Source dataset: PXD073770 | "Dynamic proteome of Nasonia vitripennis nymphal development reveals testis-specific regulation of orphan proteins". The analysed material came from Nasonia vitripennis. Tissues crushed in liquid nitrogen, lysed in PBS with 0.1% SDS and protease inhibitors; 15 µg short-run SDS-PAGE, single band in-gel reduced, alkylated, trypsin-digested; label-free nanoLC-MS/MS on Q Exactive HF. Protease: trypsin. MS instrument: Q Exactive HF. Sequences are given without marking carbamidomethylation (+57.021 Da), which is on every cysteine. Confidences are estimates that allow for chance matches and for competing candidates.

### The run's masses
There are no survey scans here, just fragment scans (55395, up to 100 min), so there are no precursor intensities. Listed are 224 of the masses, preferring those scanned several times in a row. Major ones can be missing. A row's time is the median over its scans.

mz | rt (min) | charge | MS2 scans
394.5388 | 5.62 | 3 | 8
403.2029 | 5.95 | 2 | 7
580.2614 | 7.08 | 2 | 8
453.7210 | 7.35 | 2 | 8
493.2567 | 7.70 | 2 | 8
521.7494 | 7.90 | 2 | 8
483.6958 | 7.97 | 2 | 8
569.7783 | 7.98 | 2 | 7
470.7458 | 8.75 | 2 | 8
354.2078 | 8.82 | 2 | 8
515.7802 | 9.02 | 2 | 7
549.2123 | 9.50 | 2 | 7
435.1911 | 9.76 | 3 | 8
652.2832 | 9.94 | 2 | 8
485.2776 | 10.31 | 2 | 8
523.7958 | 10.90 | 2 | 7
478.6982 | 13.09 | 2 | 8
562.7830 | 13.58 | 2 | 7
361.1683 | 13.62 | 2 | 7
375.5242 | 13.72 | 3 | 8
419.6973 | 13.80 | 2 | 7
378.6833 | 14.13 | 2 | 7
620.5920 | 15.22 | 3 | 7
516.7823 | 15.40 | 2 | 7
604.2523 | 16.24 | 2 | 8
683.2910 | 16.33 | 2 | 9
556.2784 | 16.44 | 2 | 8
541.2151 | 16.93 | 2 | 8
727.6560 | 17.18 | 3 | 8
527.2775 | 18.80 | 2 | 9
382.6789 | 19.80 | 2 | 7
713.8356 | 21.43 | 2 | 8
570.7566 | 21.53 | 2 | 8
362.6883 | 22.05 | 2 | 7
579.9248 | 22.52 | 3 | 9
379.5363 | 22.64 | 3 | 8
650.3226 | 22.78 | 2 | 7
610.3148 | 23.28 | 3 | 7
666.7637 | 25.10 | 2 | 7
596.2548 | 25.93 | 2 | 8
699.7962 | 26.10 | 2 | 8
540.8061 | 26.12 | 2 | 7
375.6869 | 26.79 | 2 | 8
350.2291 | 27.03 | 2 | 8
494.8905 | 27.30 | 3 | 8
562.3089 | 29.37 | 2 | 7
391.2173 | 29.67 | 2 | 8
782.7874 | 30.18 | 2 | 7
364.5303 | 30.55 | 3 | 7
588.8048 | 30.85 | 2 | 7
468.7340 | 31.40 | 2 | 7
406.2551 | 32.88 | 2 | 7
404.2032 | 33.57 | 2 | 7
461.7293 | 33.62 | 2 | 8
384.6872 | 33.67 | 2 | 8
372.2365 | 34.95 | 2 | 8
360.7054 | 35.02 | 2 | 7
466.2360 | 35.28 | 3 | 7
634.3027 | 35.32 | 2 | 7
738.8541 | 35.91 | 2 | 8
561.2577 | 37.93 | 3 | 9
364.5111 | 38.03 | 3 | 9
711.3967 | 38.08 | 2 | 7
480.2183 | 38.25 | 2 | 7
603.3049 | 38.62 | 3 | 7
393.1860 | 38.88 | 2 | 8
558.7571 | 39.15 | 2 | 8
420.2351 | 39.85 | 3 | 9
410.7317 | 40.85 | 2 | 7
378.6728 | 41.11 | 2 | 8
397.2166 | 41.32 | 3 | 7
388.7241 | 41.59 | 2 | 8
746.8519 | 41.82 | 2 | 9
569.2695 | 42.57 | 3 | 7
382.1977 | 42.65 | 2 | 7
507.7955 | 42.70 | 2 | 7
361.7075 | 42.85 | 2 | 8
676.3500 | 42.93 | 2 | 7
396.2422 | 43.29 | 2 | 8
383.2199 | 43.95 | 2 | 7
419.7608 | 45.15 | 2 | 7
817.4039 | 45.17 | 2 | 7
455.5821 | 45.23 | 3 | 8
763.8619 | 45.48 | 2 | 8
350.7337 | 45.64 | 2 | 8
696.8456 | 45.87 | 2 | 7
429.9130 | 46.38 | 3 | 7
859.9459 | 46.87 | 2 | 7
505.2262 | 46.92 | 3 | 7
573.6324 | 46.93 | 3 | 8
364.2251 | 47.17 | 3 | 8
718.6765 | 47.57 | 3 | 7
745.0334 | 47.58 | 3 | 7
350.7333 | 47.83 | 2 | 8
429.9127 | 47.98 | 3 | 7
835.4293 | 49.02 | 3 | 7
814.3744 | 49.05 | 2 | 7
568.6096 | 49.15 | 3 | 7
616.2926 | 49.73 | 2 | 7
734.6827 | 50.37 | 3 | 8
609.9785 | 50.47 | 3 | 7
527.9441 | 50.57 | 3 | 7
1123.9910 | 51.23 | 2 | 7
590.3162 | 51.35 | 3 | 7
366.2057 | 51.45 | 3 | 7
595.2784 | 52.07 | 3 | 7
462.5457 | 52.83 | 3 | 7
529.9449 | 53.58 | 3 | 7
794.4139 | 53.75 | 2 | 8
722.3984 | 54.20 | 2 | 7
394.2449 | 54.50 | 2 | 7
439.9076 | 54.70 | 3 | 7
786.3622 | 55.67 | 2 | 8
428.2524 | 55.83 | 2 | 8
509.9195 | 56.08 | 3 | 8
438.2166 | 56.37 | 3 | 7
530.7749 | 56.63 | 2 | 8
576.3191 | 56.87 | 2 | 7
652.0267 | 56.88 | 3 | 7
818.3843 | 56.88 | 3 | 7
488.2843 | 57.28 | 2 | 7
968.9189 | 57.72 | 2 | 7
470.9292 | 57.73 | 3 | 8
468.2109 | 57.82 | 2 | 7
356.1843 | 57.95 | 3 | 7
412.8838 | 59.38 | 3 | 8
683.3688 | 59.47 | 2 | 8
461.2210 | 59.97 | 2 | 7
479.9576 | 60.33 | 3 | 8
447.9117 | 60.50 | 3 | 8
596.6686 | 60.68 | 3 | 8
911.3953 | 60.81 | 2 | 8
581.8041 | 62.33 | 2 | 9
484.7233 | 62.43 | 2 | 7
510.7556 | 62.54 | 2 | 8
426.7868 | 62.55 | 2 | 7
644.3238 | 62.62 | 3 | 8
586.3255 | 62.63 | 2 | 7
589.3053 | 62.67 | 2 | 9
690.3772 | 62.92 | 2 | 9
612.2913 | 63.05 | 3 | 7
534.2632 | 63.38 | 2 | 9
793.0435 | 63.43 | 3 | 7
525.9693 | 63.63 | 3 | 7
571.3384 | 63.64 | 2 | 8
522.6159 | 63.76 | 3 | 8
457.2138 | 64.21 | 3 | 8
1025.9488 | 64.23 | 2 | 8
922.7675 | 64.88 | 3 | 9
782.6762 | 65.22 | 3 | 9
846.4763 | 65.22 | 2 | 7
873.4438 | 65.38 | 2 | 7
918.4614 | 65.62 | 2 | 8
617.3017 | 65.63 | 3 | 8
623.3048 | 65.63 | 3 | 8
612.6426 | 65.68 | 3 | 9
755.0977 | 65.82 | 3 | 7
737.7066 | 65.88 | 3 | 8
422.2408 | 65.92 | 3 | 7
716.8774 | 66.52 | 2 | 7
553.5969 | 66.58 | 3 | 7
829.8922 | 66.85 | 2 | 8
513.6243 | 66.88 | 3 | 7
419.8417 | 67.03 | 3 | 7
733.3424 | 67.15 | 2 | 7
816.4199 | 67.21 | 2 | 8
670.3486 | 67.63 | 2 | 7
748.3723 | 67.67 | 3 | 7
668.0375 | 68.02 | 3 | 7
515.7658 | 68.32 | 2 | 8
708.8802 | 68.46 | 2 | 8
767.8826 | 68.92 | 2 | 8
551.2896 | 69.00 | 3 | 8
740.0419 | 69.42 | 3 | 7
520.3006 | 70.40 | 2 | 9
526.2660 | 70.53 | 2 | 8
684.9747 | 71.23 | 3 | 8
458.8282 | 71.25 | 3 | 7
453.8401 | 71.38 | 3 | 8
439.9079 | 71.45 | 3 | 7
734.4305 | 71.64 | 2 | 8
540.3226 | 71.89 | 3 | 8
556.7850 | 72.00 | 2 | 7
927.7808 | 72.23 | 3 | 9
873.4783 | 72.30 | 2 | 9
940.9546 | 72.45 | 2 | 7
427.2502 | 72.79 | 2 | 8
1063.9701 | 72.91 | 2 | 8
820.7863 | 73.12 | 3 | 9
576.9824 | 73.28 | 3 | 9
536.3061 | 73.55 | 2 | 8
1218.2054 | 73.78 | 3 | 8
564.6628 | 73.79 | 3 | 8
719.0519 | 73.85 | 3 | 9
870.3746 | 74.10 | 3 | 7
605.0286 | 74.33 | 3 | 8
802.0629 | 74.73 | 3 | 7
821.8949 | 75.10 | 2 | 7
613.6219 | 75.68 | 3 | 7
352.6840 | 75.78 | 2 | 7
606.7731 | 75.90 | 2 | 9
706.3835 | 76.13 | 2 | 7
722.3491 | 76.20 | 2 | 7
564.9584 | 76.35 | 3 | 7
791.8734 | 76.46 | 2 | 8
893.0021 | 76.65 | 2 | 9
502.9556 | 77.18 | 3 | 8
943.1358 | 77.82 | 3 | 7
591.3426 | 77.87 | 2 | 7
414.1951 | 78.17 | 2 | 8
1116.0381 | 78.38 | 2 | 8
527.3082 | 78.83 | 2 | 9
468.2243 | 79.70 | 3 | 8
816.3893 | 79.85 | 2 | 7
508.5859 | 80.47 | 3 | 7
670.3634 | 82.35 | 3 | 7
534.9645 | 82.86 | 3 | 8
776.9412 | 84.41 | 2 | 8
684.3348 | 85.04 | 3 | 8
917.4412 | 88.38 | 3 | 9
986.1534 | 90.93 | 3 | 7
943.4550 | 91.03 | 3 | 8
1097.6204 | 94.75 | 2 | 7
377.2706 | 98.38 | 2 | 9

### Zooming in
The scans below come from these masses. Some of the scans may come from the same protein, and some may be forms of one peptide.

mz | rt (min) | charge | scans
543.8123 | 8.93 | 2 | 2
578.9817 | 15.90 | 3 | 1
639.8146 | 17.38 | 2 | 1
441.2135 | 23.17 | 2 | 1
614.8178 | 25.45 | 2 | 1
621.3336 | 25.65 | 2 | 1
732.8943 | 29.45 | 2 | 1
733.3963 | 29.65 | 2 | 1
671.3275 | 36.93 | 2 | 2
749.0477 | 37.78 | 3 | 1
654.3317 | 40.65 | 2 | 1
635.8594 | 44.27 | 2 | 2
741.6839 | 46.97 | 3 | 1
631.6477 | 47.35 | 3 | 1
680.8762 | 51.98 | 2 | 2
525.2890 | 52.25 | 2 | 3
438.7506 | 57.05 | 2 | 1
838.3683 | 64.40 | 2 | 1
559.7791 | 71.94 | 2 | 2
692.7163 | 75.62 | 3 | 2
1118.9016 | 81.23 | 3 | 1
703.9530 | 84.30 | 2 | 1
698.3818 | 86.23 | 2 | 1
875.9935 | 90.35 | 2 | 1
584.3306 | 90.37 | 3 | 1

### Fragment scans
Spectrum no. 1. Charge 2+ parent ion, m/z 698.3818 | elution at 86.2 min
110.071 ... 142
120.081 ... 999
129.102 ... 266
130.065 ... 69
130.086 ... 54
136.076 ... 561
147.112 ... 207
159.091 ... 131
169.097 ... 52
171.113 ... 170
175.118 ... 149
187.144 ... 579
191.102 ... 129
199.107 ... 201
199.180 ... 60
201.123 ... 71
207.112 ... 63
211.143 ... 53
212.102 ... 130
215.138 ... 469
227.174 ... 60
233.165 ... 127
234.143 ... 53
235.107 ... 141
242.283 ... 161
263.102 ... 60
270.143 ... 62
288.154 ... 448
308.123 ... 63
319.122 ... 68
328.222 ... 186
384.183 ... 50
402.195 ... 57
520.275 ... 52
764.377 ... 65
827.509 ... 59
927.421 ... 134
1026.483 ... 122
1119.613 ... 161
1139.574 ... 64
Peaks accounted for: immonium F = 120.081; immonium Y = 136.076; internal PT-CO = 171.113; a2 = 187.144; y2 = 191.102; internal PT = 199.107; internal IL-CO = 199.180; internal FS-CO = 207.112; internal NP = 212.102; b2 = 215.138; internal IL = 227.174; internal FS = 235.107; y3-H2O = 270.143; y3 = 288.154; internal SGY = 308.123; b3 = 328.222; y4-H2O = 384.183; y4 = 402.195
Leading candidate: TILFSGYIVNPTA, probability 90%
Source protein: Serpin domain-containing protein (A0A7M7H0N4)

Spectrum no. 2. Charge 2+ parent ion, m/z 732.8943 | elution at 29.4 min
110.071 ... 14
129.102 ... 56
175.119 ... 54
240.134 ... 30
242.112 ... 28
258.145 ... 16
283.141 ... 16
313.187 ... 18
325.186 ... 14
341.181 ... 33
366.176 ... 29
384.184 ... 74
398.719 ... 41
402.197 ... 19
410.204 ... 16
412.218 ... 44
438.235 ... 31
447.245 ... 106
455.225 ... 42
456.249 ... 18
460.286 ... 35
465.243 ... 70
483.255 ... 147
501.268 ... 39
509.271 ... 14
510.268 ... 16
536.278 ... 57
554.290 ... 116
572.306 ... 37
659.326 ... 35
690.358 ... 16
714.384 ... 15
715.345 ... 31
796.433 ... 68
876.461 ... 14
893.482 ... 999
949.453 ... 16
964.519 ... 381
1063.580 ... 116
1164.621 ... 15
Peaks accounted for: y1 = 175.119; internal GTV-H2O = 240.134; internal GTV = 258.145; b4-H2O = 283.141; internal PTAA = 341.181; b5-H2O = 384.184; y8^2 = 398.719; b5 = 402.197; y9-H2O^2 = 438.235; y9^2 = 447.245; b6-H2O = 483.255; b6 = 501.268; b7-H2O = 554.290; b7 = 572.306; y8 = 796.433; y9-NH3 = 876.461; y9 = 893.482; b11 = 964.519; y11 = 1063.580; y12 = 1164.621
Leading candidate: AATGTVAPPPTAASPR, probability 90%
Source protein: ATP-grasp domain-containing protein (A0A7M7H4D2)

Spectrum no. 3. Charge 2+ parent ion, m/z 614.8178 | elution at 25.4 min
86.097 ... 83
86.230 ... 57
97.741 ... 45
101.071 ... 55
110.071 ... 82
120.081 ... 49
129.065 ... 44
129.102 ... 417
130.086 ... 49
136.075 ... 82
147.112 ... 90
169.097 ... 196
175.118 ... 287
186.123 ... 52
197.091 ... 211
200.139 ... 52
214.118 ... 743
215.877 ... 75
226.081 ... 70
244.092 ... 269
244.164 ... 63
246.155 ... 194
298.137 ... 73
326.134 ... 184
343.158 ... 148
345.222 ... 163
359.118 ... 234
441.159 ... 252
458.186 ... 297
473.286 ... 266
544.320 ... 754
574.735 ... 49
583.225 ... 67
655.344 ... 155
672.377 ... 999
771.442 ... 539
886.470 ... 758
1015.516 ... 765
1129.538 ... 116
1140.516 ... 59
Peaks accounted for: immonium Q = 101.071; y1 = 175.118; a2 = 186.123; b2-NH3 = 197.091; b2 = 214.118; internal NE-H2O = 226.081; internal NE = 244.092; y2 = 246.155; b3-NH3 = 326.134; b3 = 343.158; y3 = 345.222; internal NED = 359.118; b4-NH3 = 441.159; b4 = 458.186; y4 = 473.286; y5 = 544.320; y6-NH3 = 655.344; y6 = 672.377; y7 = 771.442; y8 = 886.470; y9 = 1015.516
Leading candidate: VNEDVQAQVAR, probability 99%
Source protein: Uncharacterized protein (100119207, A0A7M7G5I5)

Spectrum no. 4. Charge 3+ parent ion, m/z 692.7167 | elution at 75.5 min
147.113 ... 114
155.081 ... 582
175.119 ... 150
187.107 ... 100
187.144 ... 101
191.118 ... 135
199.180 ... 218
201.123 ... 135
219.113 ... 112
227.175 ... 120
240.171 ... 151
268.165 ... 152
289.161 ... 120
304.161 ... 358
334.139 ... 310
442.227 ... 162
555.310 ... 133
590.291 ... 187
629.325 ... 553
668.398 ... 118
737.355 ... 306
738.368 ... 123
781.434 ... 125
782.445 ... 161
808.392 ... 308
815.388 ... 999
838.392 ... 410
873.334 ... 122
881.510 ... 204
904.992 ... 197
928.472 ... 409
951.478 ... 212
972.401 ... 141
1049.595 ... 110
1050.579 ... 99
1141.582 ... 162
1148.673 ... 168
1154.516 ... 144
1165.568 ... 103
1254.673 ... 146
Peaks accounted for: nothing assigned
Leading candidate: not identified
Some peaks fit a peptide that may have been co-isolated: FEDHTQDVLSVAFSVDNR [z=3] - y1 = 175.119; y2 = 289.161; y5 = 590.291; y6 = 737.355; y7 = 808.392; b7 = 873.334; b8 = 972.401

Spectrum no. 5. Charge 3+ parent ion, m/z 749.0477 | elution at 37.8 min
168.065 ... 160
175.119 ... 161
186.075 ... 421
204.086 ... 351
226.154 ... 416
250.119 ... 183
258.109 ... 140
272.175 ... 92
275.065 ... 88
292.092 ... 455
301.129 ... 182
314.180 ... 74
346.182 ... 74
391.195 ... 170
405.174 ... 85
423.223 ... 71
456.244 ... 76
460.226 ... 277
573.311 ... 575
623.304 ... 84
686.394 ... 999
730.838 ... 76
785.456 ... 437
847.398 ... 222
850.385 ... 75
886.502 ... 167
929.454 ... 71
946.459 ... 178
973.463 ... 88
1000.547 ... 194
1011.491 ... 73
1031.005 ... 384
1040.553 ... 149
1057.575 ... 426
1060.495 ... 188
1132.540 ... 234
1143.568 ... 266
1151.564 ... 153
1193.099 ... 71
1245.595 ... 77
Peaks accounted for: y1 = 175.119; internal KP = 226.154; b3 = 314.180; y3 = 346.182; y4 = 460.226; y5 = 573.311; b12^2 = 623.304; y6 = 686.394; b14^2 = 730.838; y7 = 785.456; b8 = 847.398; y8 = 886.502; b9-NH3 = 929.454; b9 = 946.459; y9 = 1000.547; y10-NH3 = 1040.553; y10 = 1057.575; b10 = 1060.495; b12 = 1245.595
Leading candidate: NAKPGEYSVNQGNTVIINGNR, probability 99%
Source protein: Uncharacterized protein (100119207, A0A7M7G5I5)

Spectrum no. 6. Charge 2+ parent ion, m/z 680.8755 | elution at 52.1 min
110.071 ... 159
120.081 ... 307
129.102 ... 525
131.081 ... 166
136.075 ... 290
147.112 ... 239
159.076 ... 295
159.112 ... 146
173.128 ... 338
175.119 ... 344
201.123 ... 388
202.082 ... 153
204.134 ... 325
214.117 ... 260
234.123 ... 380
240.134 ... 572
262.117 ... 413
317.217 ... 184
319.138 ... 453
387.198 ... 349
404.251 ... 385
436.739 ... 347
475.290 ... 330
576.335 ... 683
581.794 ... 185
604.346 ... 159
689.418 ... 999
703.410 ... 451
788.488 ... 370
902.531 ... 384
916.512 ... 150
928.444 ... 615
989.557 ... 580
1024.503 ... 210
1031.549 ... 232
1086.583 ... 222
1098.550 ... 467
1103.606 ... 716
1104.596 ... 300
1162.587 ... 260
Peaks accounted for: y1-H2O = 129.102; a2 = 131.081; y1 = 147.112; b2 = 159.076; internal SL-CO = 173.128; internal SL = 201.123; internal NS = 202.082; y2 = 204.134; internal VN = 214.117; b3-H2O = 240.134; y3 = 317.217; y4 = 404.251; y5 = 475.290; y6 = 576.335; y7 = 689.418; y8 = 788.488; y9 = 902.531; y10 = 989.557; y11-NH3 = 1086.583; y11 = 1103.606
Leading candidate: ASVNSNVITASLGK, probability 99%
Source protein: ATP-grasp domain-containing protein (A0A7M7H4D2)
Probably co-isolated: NFGIGQDIQPDR [z=2] - y1 = 175.119; b2 = 262.117; b3 = 319.138; y3 = 387.198; y8 = 928.444; y10 = 1098.550

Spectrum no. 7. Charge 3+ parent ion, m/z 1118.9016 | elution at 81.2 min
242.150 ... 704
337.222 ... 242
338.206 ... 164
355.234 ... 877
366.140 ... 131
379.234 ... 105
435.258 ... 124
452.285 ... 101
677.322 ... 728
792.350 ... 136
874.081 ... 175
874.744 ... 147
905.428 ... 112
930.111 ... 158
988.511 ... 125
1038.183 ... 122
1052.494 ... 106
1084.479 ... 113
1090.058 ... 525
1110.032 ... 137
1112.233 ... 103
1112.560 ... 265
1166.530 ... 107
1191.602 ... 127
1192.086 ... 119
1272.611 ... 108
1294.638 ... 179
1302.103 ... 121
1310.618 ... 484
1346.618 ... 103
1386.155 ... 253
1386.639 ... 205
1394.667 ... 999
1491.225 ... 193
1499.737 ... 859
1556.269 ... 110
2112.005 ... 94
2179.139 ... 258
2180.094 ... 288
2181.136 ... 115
Peaks accounted for: b2 = 242.150; b3-H2O = 337.222; b3-NH3 = 338.206; b3 = 355.234; internal PLPA = 379.234; b4-NH3 = 435.258; b4 = 452.285; y6 = 677.322; y7 = 792.350; y8 = 905.428; y9 = 1052.494; y19^2 = 1084.479; precursor-H2O^3 = 1112.233; precursor-NH3^3 = 1112.560; y10 = 1166.530; y11 = 1294.638; y23-NH3^2 = 1302.103; y23^2 = 1310.618; y25-NH3^2 = 1386.155; y25^2 = 1394.667; y27-NH3^2 = 1491.225; y27^2 = 1499.737; y28^2 = 1556.269
Leading candidate: QLLPLPAPELLNNTNNNSDKNFLDGETNTR picked at isotope +2, probability 90%
Source protein: ATP-grasp domain-containing protein (A0A7M7H4D2)

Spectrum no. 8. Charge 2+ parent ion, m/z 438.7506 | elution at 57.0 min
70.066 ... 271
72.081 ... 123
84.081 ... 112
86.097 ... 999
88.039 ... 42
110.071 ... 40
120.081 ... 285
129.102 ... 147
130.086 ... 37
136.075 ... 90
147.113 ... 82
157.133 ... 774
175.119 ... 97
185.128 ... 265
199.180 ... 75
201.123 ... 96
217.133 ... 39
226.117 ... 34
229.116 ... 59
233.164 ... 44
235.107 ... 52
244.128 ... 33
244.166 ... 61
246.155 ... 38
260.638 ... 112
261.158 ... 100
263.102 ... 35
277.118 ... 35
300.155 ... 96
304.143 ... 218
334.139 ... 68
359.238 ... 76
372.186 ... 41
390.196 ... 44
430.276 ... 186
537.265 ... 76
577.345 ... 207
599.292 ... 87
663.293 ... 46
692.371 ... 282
Peaks accounted for: immonium L/I = 86.097; immonium D = 88.039; immonium F = 120.081; a2 = 157.133; y1 = 175.119; b2 = 185.128; internal LD-CO = 201.123; internal LD = 229.116; internal DF-CO = 235.107; y2 = 246.155; internal DF = 263.102; b3 = 300.155; internal DFA = 334.139; y3 = 359.238; y4 = 430.276; y5 = 577.345; y6 = 692.371
Leading candidate: ALDFAIAR, probability 99%
Source protein: ATP-grasp domain-containing protein (A0A7M7H4D2)

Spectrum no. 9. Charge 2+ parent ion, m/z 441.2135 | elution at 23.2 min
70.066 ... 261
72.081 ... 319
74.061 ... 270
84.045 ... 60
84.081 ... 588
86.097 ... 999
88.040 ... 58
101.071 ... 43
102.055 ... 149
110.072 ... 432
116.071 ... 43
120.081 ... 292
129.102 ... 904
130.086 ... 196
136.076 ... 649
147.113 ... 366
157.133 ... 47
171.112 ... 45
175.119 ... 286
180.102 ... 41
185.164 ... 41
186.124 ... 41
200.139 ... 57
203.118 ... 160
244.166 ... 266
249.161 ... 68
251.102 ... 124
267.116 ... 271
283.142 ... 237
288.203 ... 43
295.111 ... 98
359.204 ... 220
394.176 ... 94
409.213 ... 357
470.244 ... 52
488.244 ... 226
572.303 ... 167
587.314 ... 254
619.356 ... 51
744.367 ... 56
Peaks accounted for: immonium P = 70.066; immonium V = 72.081; immonium E-H2O = 84.045; immonium E = 102.055; immonium F = 120.081; y1 = 175.119; a2 = 267.116; b2 = 295.111; y3 = 359.204; b3 = 394.176; precursor-CH4SO^2 = 409.213; y4 = 488.244; y5 = 587.314
Leading candidate: M(ox)FVEPSR, probability 98%
Source protein: Protein transport protein Sec61 subunit gamma (100113939, A0A7M7GGC8)

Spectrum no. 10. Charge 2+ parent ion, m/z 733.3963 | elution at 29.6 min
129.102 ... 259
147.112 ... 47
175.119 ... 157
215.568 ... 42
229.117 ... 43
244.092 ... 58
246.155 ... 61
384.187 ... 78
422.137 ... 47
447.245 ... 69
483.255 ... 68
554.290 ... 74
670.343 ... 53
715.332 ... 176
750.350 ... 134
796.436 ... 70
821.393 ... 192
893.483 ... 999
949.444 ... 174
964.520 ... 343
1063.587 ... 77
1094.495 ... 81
Peaks accounted for: y1 = 175.119; b5-H2O = 384.187; y9^2 = 447.245; b6-H2O = 483.255; b7-H2O = 554.290; y8 = 796.436; y9 = 893.483; b11 = 964.520; y11 = 1063.587
Leading candidate: AATGTVAPPPTAASPR picked at isotope +1, probability 90%
Source protein: ATP-grasp domain-containing protein (A0A7M7H4D2)

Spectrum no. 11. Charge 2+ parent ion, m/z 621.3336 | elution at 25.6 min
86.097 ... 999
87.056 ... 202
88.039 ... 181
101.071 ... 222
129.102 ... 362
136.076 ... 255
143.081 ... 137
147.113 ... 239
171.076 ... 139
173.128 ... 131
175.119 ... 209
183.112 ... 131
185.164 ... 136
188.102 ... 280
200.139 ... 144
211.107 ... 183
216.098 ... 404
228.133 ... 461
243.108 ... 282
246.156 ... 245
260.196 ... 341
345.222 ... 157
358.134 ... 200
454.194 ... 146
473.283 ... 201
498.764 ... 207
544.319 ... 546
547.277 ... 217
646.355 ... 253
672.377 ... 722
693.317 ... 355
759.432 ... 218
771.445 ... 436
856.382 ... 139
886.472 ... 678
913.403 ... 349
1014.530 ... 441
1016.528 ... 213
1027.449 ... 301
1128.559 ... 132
Peaks accounted for: immonium L/I = 86.097; immonium N = 87.056; immonium D = 88.039; immonium Q = 101.071; y1 = 175.119; a2 = 200.139; b2-NH3 = 211.107; b2 = 228.133; internal NQ = 243.108; y2 = 246.156; y3 = 345.222; internal NQD = 358.134; b4-NH3 = 454.194; y4 = 473.283; y9-H2O^2 = 498.764; y5 = 544.319; y6 = 672.377; y7 = 771.445; y8 = 886.472; y9 = 1014.530
Leading candidate: INQDVQAQVAR, probability 99%
Source protein: Uncharacterized protein (100119207, A0A7M7G5I5)

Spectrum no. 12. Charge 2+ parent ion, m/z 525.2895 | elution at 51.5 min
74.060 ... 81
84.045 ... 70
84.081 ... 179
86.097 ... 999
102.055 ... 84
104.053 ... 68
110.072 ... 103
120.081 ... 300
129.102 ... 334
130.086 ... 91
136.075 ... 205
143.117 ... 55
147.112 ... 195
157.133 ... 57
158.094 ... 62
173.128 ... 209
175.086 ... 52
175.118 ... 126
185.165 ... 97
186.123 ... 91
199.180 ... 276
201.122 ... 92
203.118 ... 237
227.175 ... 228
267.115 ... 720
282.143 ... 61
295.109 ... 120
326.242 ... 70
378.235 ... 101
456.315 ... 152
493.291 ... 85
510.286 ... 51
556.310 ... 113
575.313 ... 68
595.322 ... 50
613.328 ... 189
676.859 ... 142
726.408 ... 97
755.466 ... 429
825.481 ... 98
Peaks accounted for: immonium T = 74.060; immonium K-NH3 = 84.081; immonium L/I = 86.097; immonium M = 104.053; immonium F = 120.081; y1-H2O = 129.102; y1-NH3 = 130.086; y1 = 147.112; a2 = 267.115; b2 = 295.109; y7^2 = 378.235; y4 = 456.315; precursor-CH4SO^2 = 493.291; internal PTTPL = 510.286; y7 = 755.466
Leading candidate: M(ox)FPTTPLVK, probability 90%
Source protein: UTP--glucose-1-phosphate uridylyltransferase (100122586, A0A7M7GF71)

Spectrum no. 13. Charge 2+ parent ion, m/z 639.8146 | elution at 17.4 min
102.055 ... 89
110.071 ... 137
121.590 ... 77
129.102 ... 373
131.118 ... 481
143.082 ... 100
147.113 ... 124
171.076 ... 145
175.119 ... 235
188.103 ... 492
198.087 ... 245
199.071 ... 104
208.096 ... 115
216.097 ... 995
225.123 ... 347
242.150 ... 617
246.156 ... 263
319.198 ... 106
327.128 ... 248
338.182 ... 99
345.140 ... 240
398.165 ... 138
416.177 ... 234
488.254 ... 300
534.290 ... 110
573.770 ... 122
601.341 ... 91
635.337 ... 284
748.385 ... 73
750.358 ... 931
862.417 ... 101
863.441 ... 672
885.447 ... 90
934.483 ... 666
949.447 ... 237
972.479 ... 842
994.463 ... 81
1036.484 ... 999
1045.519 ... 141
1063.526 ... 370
Peaks accounted for: immonium E = 102.055; y1-H2O = 129.102; y1 = 147.113; a2 = 188.103; b2-H2O = 198.087; b2-NH3 = 199.071; b2 = 216.097; y3 = 319.198; b3-H2O = 327.128; b3 = 345.140; b4-H2O = 398.165; b4 = 416.177; y5 = 534.290; y6 = 635.337; y7 = 750.358; y8 = 863.441; y9 = 934.483; y10-H2O = 1045.519; y10 = 1063.526
Leading candidate: NTEAIDTSQTAK, probability 99%
Source protein: ATP-grasp domain-containing protein (A0A7M7H4D2)

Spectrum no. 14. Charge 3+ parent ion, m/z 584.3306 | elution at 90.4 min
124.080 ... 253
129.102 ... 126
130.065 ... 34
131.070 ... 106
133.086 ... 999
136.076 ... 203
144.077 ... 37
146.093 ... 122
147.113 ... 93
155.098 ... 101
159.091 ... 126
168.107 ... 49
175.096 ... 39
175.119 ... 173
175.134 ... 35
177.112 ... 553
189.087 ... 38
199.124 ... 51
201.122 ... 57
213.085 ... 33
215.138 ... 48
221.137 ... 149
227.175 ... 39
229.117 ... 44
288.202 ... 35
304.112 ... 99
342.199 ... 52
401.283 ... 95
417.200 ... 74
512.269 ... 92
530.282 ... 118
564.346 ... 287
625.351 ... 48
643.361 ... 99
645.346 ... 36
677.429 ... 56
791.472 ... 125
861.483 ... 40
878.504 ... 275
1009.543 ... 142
Peaks accounted for: immonium Y = 136.076; y1 = 175.119; b2 = 189.087; y2 = 288.202; b3 = 304.112; internal DLL = 342.199; y3 = 401.283; b4 = 417.200; b5-H2O = 512.269; b5 = 530.282; y4 = 564.346; b6-H2O = 625.351; b6 = 643.361; y5 = 677.429; y6 = 791.472; y7-NH3 = 861.483; y7 = 878.504; y8 = 1009.543
Leading candidate: TSDLLLVMSNLYILR, probability 99%
Source protein: UTP--glucose-1-phosphate uridylyltransferase (100122586, A0A7M7GF71)

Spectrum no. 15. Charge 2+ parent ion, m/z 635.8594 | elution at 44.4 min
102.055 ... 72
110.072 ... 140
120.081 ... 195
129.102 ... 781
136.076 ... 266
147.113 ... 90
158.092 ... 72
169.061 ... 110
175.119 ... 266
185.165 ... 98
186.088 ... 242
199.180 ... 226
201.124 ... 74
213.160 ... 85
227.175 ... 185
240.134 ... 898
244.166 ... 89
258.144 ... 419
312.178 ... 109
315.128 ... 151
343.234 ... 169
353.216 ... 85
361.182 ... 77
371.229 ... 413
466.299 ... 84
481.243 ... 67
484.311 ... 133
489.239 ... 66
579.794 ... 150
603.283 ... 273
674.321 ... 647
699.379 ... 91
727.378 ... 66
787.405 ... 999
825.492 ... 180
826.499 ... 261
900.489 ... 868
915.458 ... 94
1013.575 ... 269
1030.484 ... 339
Peaks accounted for: immonium E = 102.055; y1-NH3 = 158.092; y1 = 175.119; internal VI-CO = 185.165; internal AN = 186.088; internal II-CO = 199.180; internal TV = 201.124; internal VI = 213.160; internal II = 227.175; b3-H2O = 240.134; b3 = 258.144; internal QGE = 315.128; a4 = 343.234; b4-H2O = 353.216; y3 = 361.182; b4 = 371.229; b5-H2O = 466.299; b5 = 484.311; y4 = 489.239; y5 = 603.283; y6 = 674.321; y7 = 787.405; y8 = 900.489; y9 = 1013.575
Leading candidate: GTVIIIANQGER, probability 99%
Source protein: UTP--glucose-1-phosphate uridylyltransferase (100122586, A0A7M7GF71)

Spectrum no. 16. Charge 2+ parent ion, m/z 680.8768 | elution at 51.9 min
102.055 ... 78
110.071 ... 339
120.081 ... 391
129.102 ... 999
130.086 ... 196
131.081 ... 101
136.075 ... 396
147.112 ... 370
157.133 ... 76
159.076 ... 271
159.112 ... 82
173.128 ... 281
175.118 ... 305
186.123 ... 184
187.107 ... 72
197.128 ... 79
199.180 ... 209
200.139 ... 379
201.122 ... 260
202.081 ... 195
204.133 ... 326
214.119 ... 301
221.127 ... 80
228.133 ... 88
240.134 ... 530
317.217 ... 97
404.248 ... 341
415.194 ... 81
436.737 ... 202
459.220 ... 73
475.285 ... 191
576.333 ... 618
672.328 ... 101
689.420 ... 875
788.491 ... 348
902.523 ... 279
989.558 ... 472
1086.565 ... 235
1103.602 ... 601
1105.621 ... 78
Same precursor as scan 6 and at about the same time. Recurring here: scan 6's y4, y5, y6, y7, y8, y9, y10 and y11.
Peaks accounted for: y1-H2O = 129.102; y1-NH3 = 130.086; a2 = 131.081; y1 = 147.112; b2 = 159.076; internal SL-CO = 173.128; y2-H2O = 186.123; y2-NH3 = 187.107; internal SL = 201.122; internal NS = 202.081; y2 = 204.133; internal VN = 214.119; b3-H2O = 240.134; y3 = 317.217; y4 = 404.248; internal VNSN = 415.194; b5 = 459.220; y5 = 475.285; y6 = 576.333; b7 = 672.328; y7 = 689.420; y8 = 788.491; y9 = 902.523; y10 = 989.558; y11-NH3 = 1086.565; y11 = 1103.602
Leading candidate: ASVNSNVITASLGK, probability 99%
Source protein: ATP-grasp domain-containing protein (A0A7M7H4D2)

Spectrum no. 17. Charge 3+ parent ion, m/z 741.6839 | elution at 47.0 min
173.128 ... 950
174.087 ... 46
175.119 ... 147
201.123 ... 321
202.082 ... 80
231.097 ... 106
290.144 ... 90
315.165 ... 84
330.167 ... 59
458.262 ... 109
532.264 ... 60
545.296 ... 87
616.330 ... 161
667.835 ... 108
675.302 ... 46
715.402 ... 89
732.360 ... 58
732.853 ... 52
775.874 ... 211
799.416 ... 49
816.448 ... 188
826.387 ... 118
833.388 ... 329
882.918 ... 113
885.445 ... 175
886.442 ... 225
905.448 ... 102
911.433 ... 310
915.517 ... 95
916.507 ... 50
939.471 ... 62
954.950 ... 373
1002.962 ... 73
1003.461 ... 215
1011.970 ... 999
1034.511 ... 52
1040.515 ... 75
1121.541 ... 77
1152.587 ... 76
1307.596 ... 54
Peaks accounted for: a2 = 173.128; internal NS-CO = 174.087; y1 = 175.119; b2 = 201.123; internal NS = 202.082; y2 = 290.144; b3 = 315.165; internal SIE = 330.167; y4 = 532.264; y11^2 = 667.835; y12^2 = 732.360; y13^2 = 775.874; y14^2 = 833.388; y15^2 = 882.918; y16^2 = 911.433; y17^2 = 954.950; y18-H2O^2 = 1002.962; y18-NH3^2 = 1003.461; y18^2 = 1011.970; y9 = 1121.541
Leading candidate: TVNSGVDSEGRPYSIEIEDR, probability 90%
Source protein: Uncharacterized protein (100119207, A0A7M7G5I5)

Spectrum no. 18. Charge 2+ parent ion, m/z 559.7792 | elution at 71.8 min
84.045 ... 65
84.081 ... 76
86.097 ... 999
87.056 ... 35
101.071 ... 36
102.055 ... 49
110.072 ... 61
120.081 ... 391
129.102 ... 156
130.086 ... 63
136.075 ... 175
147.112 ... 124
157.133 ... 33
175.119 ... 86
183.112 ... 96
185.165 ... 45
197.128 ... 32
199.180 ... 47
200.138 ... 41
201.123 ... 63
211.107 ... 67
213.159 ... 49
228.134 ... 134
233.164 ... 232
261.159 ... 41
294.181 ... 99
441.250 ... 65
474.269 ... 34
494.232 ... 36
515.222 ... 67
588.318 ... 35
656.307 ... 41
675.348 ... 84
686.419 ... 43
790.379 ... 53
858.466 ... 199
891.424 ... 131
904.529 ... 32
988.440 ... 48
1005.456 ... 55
Peaks accounted for: immonium E-H2O = 84.045; immonium K-NH3 = 84.081; immonium L/I = 86.097; immonium N = 87.056; immonium E = 102.055; y1-H2O = 129.102; y1-NH3 = 130.086; y1 = 147.112; b2-H2O = 197.128; y2-H2O = 200.138; y2-NH3 = 201.123; y8 = 790.379
Leading candidate: TLNGAEM(ox)APAK, probability 25%; other, probability 75%

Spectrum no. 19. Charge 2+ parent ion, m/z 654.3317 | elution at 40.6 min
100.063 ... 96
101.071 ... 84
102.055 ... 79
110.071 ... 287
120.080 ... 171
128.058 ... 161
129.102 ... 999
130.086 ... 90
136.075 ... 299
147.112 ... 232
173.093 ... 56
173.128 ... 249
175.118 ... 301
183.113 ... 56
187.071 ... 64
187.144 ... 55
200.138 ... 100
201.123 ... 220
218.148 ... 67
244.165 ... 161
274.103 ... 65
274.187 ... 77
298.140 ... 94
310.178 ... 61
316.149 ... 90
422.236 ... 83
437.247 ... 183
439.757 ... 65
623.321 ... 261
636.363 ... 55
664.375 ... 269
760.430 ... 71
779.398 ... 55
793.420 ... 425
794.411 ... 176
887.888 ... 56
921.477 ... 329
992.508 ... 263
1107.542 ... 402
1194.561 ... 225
Peaks accounted for: immonium Q = 101.071; immonium E = 102.055; immonium Y = 136.075; a2 = 173.128; y1 = 175.118; b2-H2O = 183.113; internal DA = 187.071; b2 = 201.123; internal SDA = 274.103; y2 = 274.187; b3-H2O = 298.140; b3 = 316.149; y3 = 437.247; y5 = 664.375; y6 = 793.420; y7 = 921.477; y8 = 992.508; y9 = 1107.542; y10 = 1194.561
Leading candidate: LSDAQENLYVR, probability 99%
Source protein: acid phosphatase (A0A7M7LJL4)

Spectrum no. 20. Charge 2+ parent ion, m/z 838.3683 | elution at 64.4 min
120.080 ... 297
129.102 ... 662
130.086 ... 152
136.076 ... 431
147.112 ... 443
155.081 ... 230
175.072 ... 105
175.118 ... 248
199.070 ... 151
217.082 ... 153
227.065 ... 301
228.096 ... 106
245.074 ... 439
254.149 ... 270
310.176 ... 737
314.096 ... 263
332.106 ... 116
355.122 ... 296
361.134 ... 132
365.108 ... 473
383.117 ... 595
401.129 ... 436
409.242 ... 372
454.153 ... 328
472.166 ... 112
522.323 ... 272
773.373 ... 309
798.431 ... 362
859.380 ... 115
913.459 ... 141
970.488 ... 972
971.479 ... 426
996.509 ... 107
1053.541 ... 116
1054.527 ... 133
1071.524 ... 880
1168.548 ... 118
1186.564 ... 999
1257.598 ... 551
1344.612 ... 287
Peaks accounted for: immonium F = 120.080; y1-H2O = 129.102; y1-NH3 = 130.086; immonium Y = 136.076; y1 = 147.112; internal SS = 175.072; a2 = 217.082; b2-H2O = 227.065; b2 = 245.074; y2 = 310.176; b3-H2O = 314.096; b3 = 332.106; internal DSSA = 361.134; b4-H2O = 401.129; y3 = 409.242; b5-H2O = 472.166; y4 = 522.323; y6 = 798.431; y7 = 913.459; y8 = 970.488; y9 = 1071.524; y10-H2O = 1168.548; y10 = 1186.564; y11 = 1257.598; y12 = 1344.612
Leading candidate: EDSSADTGDFELVYK, probability 99%
Source protein: ATP-grasp domain-containing protein (A0A7M7H4D2)

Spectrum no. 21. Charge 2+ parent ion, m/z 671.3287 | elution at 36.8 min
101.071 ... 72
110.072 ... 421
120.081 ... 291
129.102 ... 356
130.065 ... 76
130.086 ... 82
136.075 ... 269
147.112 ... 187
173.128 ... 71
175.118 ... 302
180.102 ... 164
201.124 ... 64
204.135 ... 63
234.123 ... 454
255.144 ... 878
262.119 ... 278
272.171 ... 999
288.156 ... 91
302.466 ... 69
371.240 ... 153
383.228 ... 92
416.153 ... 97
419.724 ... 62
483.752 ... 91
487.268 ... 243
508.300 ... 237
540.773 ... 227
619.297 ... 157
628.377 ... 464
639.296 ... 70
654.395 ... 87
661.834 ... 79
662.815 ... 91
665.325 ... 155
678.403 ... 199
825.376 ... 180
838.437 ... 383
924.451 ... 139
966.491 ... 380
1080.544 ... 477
Peaks accounted for: immonium H = 110.072; immonium F = 120.081; y1 = 175.118; a2 = 234.123; y2-NH3 = 255.144; b2 = 262.119; y2 = 272.171; y3 = 371.240; b4-NH3 = 416.153; y7^2 = 419.724; y9^2 = 483.752; y4 = 508.300; y10^2 = 540.773; precursor-NH3^2 = 662.815; y6 = 678.403; y7 = 838.437; y9 = 966.491; y10 = 1080.544
Leading candidate: NFNGACGIHVPR, probability 99%
Source protein: UTP--glucose-1-phosphate uridylyltransferase (100122586, A0A7M7GF71)

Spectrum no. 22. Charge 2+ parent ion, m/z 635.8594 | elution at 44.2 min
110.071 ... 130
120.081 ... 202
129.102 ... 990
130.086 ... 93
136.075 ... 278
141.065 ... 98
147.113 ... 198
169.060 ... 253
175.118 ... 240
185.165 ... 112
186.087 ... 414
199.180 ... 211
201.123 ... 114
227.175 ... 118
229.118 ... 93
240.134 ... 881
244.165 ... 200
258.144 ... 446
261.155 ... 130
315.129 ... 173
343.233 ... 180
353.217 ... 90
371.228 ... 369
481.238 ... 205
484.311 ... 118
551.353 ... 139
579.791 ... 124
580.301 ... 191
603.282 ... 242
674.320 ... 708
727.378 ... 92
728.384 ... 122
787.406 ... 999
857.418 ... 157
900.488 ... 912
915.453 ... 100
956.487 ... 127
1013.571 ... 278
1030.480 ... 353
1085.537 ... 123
Same precursor as scan 15 and at about the same time. Recurring here: that scan's b4, b5, y1, y5, y6, y7, y8 and y9.
Peaks accounted for: b2-H2O = 141.065; y1 = 175.118; internal AN = 186.087; internal II-CO = 199.180; internal TV = 201.123; internal II = 227.175; b3-H2O = 240.134; b3 = 258.144; internal QGE = 315.129; a4 = 343.233; b4-H2O = 353.217; b4 = 371.228; b5 = 484.311; y5 = 603.282; y6 = 674.320; y7 = 787.406; y8 = 900.488; y9 = 1013.571
Leading candidate: GTVIIIANQGER, probability 99%
Source protein: UTP--glucose-1-phosphate uridylyltransferase (100122586, A0A7M7GF71)

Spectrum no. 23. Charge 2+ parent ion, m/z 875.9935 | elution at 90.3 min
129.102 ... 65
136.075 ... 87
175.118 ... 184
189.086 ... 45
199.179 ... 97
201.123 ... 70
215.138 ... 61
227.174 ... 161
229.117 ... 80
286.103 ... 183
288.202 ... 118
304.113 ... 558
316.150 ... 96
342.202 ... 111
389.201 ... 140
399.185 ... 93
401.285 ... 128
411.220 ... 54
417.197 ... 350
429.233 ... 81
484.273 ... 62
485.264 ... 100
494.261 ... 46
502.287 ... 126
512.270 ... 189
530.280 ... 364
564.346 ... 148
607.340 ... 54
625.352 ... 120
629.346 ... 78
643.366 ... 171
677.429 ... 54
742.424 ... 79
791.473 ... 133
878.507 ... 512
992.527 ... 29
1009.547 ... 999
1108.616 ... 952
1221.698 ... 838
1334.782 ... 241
Same neutral mass as scan 14, at another charge and at about the same time. Shared peaks include that scan's y1, y2, y3, y4, y5, y6, y7 and y8.
Peaks accounted for: immonium Y = 136.075; y1 = 175.118; b2 = 189.086; internal LL-CO = 199.179; internal DL-CO = 201.123; internal LL = 227.174; internal DL = 229.117; b3-H2O = 286.103; y2 = 288.202; b3 = 304.113; internal SDL = 316.150; internal DLL = 342.202; a4 = 389.201; b4-H2O = 399.185; y3 = 401.285; b4 = 417.197; internal SDLL = 429.233; a5 = 502.287; b5-H2O = 512.270; b5 = 530.280; y4 = 564.346; b6-H2O = 625.352; b6 = 643.366; y5 = 677.429; y6 = 791.473; y7 = 878.507; y8-NH3 = 992.527; y8 = 1009.547; y9 = 1108.616; y10 = 1221.698; y11 = 1334.782
Leading candidate: TSDLLLVMSNLYILR, probability 99%
Source protein: UTP--glucose-1-phosphate uridylyltransferase (100122586, A0A7M7GF71)

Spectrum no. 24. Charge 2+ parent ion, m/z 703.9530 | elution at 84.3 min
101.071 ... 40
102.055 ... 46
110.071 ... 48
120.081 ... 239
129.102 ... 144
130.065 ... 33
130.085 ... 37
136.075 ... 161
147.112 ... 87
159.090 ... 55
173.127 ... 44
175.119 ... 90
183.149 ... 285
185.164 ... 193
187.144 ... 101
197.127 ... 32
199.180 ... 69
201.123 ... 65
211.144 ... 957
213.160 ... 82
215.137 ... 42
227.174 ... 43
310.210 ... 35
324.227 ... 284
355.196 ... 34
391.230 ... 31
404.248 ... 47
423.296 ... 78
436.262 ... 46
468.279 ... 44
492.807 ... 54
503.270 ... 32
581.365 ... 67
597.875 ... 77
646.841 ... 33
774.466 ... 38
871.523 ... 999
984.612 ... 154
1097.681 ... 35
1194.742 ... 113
Peaks accounted for: y1-H2O = 129.102; y1-NH3 = 130.085; y1 = 147.112; internal LS-CO = 173.127; internal IP-CO = 183.149; a2 = 185.164; internal LI-CO = 199.180; internal LS = 201.123; internal IP = 211.144; b2 = 213.160; internal LI = 227.174; b3 = 310.210; internal IPL = 324.227; internal IPSG = 355.196; y4 = 404.248; b4 = 423.296; y9^2 = 436.262; internal PSGLI = 468.279; y10^2 = 492.807; internal PSGLIL = 581.365; y12^2 = 597.875; y8 = 774.466; y9 = 871.523; y10 = 984.612; y11 = 1097.681; y12 = 1194.742
Leading candidate: VIPLIPSGLILSGK, probability 99%
Source protein: ATP-grasp domain-containing protein (A0A7M7H4D2)

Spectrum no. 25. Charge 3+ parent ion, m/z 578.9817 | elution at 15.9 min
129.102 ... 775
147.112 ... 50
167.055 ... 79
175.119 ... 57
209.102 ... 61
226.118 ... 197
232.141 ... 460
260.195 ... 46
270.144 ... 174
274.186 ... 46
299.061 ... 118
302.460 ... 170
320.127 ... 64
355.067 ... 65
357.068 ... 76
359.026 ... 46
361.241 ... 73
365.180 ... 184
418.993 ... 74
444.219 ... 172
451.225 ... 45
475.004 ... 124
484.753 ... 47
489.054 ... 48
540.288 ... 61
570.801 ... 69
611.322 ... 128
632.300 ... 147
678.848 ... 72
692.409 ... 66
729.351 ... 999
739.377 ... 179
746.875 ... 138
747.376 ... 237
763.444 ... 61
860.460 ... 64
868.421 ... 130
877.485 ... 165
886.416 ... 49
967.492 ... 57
Peaks accounted for: nothing assigned
Leading candidate: no confident match
Some peaks fit a peptide that may have been co-isolated: KIHAEIANKPSTPDGR [z=3] - y1 = 175.119; y2 = 232.141; y4 = 444.219; y6 = 632.300; b6 = 692.409; y7 = 729.351; b7 = 763.444; b8 = 877.485

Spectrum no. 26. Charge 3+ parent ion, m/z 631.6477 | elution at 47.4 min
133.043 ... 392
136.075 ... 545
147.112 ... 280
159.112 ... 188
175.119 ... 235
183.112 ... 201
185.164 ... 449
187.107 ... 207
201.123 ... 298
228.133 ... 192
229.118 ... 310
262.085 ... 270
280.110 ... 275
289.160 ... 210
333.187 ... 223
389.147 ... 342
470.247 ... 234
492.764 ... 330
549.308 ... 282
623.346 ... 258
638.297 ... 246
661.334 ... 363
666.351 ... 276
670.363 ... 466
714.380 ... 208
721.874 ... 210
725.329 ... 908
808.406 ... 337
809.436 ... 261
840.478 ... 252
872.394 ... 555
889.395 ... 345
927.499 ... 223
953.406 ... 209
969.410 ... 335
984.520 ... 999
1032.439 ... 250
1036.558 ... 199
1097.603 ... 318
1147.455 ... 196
Peaks accounted for: immonium C(cam) = 133.043; immonium Y = 136.075; a2 = 159.112; y1 = 175.119; b2 = 187.107; y3 = 333.187; y4 = 470.247; y10^2 = 492.764; y11^2 = 549.308; y13^2 = 666.351; y6 = 670.363; y14-NH3^2 = 721.874; y9 = 927.499; y10 = 984.520; y11 = 1097.603
Leading candidate: VSSCQAYLGSGLSLHGTR, probability 99%
Source protein: ATP-grasp domain-containing protein (A0A7M7H4D2)
Probably co-isolated: LDCFSACM(ox)LK [z=2] - y1 = 147.112; b2 = 229.118; b3 = 389.147; y5 = 638.297; y6 = 725.329; y7 = 872.394; y9 = 1147.455

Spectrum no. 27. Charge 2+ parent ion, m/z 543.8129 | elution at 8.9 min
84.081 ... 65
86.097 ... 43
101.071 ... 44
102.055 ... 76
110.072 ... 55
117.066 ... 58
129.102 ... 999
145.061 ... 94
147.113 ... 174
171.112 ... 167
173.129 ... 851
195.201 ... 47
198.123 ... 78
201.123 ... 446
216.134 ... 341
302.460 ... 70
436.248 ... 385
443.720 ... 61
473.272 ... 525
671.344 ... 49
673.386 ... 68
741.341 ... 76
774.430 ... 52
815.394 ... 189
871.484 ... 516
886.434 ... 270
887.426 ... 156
Peaks accounted for: immonium K-NH3 = 84.081; immonium Q = 101.071; y1-H2O = 129.102; y1 = 147.113; b2-H2O = 198.123; b2 = 216.134; y8^2 = 436.248; y4 = 473.272; y6 = 673.386; y7 = 774.430; y8 = 871.484
Leading candidate: SKPTTVPQTK, probability 99%
Source protein: ATP-grasp domain-containing protein (A0A7M7H4D2)

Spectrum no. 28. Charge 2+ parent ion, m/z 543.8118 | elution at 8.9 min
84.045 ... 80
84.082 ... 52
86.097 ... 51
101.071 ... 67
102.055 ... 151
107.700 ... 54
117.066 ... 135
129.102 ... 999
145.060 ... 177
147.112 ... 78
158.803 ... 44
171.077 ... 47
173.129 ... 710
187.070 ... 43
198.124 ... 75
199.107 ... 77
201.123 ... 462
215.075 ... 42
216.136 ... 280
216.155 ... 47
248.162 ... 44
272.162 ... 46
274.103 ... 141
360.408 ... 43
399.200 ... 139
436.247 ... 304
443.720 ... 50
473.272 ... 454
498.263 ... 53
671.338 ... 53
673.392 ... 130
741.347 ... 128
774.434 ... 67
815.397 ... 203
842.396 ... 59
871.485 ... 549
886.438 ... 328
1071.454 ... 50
Same precursor as scan 27 and at about the same time. Shared peaks include scan 27's b2, y1, y4, y6, y7, y8 and y8^2.
Peaks accounted for: immonium Q-NH3 = 84.045; immonium K-NH3 = 84.082; immonium Q = 101.071; y1-H2O = 129.102; y1 = 147.112; b2-H2O = 198.124; b2-NH3 = 199.107; b2 = 216.136; y2 = 248.162; y8^2 = 436.247; y4 = 473.272; b5-NH3 = 498.263; y6 = 673.392; y7 = 774.434; y8 = 871.485
Leading candidate: SKPTTVPQTK, probability 99%
Source protein: ATP-grasp domain-containing protein (A0A7M7H4D2)

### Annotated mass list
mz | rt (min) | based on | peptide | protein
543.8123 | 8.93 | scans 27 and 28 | SKPTTVPQTK | ATP-grasp domain-containing protein (A0A7M7H4D2)
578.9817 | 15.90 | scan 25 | unknown | -
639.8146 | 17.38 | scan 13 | NTEAIDTSQTAK | ATP-grasp domain-containing protein (A0A7M7H4D2)
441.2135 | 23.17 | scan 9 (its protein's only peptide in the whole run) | M(ox)FVEPSR | Protein transport protein Sec61 subunit gamma (A0A7M7GGC8) (rests on one peptide)
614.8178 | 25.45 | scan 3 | VNEDVQAQVAR | Uncharacterized protein (A0A7M7G5I5)
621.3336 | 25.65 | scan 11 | INQDVQAQVAR | Uncharacterized protein (A0A7M7G5I5)
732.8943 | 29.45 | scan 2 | AATGTVAPPPTAASPR | ATP-grasp domain-containing protein (A0A7M7H4D2)
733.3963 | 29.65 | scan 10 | AATGTVAPPPTAASPR picked at isotope +1 | ATP-grasp domain-containing protein (A0A7M7H4D2)
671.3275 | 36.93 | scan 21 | NFNGACGIHVPR | UTP--glucose-1-phosphate uridylyltransferase (A0A7M7GF71)
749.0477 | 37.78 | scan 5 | NAKPGEYSVNQGNTVIINGNR | Uncharacterized protein (A0A7M7G5I5)
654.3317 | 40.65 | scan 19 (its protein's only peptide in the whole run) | LSDAQENLYVR | acid phosphatase (A0A7M7LJL4) (rests on one peptide)
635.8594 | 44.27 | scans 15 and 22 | GTVIIIANQGER | UTP--glucose-1-phosphate uridylyltransferase (A0A7M7GF71)
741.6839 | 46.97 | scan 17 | TVNSGVDSEGRPYSIEIEDR | Uncharacterized protein (A0A7M7G5I5)
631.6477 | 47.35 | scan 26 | VSSCQAYLGSGLSLHGTR | ATP-grasp domain-containing protein (A0A7M7H4D2)
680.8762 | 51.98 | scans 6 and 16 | ASVNSNVITASLGK | ATP-grasp domain-containing protein (A0A7M7H4D2)
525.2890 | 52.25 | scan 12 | M(ox)FPTTPLVK | UTP--glucose-1-phosphate uridylyltransferase (A0A7M7GF71)
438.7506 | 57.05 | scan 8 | ALDFAIAR | ATP-grasp domain-containing protein (A0A7M7H4D2)
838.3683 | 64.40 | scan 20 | EDSSADTGDFELVYK | ATP-grasp domain-containing protein (A0A7M7H4D2)
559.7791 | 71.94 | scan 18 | TLNGAEM(ox)APAK (only a guess) | -
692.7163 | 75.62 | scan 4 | unknown | -
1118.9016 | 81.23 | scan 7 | QLLPLPAPELLNNTNNNSDKNFLDGETNTR picked at isotope +2 | ATP-grasp domain-containing protein (A0A7M7H4D2)
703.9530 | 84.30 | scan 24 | VIPLIPSGLILSGK | ATP-grasp domain-containing protein (A0A7M7H4D2)
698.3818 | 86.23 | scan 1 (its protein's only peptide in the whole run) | TILFSGYIVNPTA | Serpin domain-containing protein (A0A7M7H0N4) (rests on one peptide)
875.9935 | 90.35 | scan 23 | TSDLLLVMSNLYILR | UTP--glucose-1-phosphate uridylyltransferase (A0A7M7GF71)
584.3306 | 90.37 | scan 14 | TSDLLLVMSNLYILR | UTP--glucose-1-phosphate uridylyltransferase (A0A7M7GF71)

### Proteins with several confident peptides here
- Scans 2, 6, 7, 8, 10, 13, 16, 20, 24, 26, 27 and 28: 9 peptides of ATP-grasp domain-containing protein (A0A7M7H4D2). These scans cover residues 280-287, 588-602, 605-622, 633-646, 649-664, 702-731, 779-800 and 870-883 of its 930 residues.
- Scans 3, 5, 11 and 17: 4 peptides of Uncharacterized protein (100119207, A0A7M7G5I5). These scans cover residues 55-76, 83-103 and 108-127 of its 174 residues.
- Scans 12, 14, 15, 21, 22 and 23: 4 peptides of UTP--glucose-1-phosphate uridylyltransferase (100122586, A0A7M7GF71). These scans cover residues 380-391, 400-414, 425-433 and 477-488 of its 511 residues.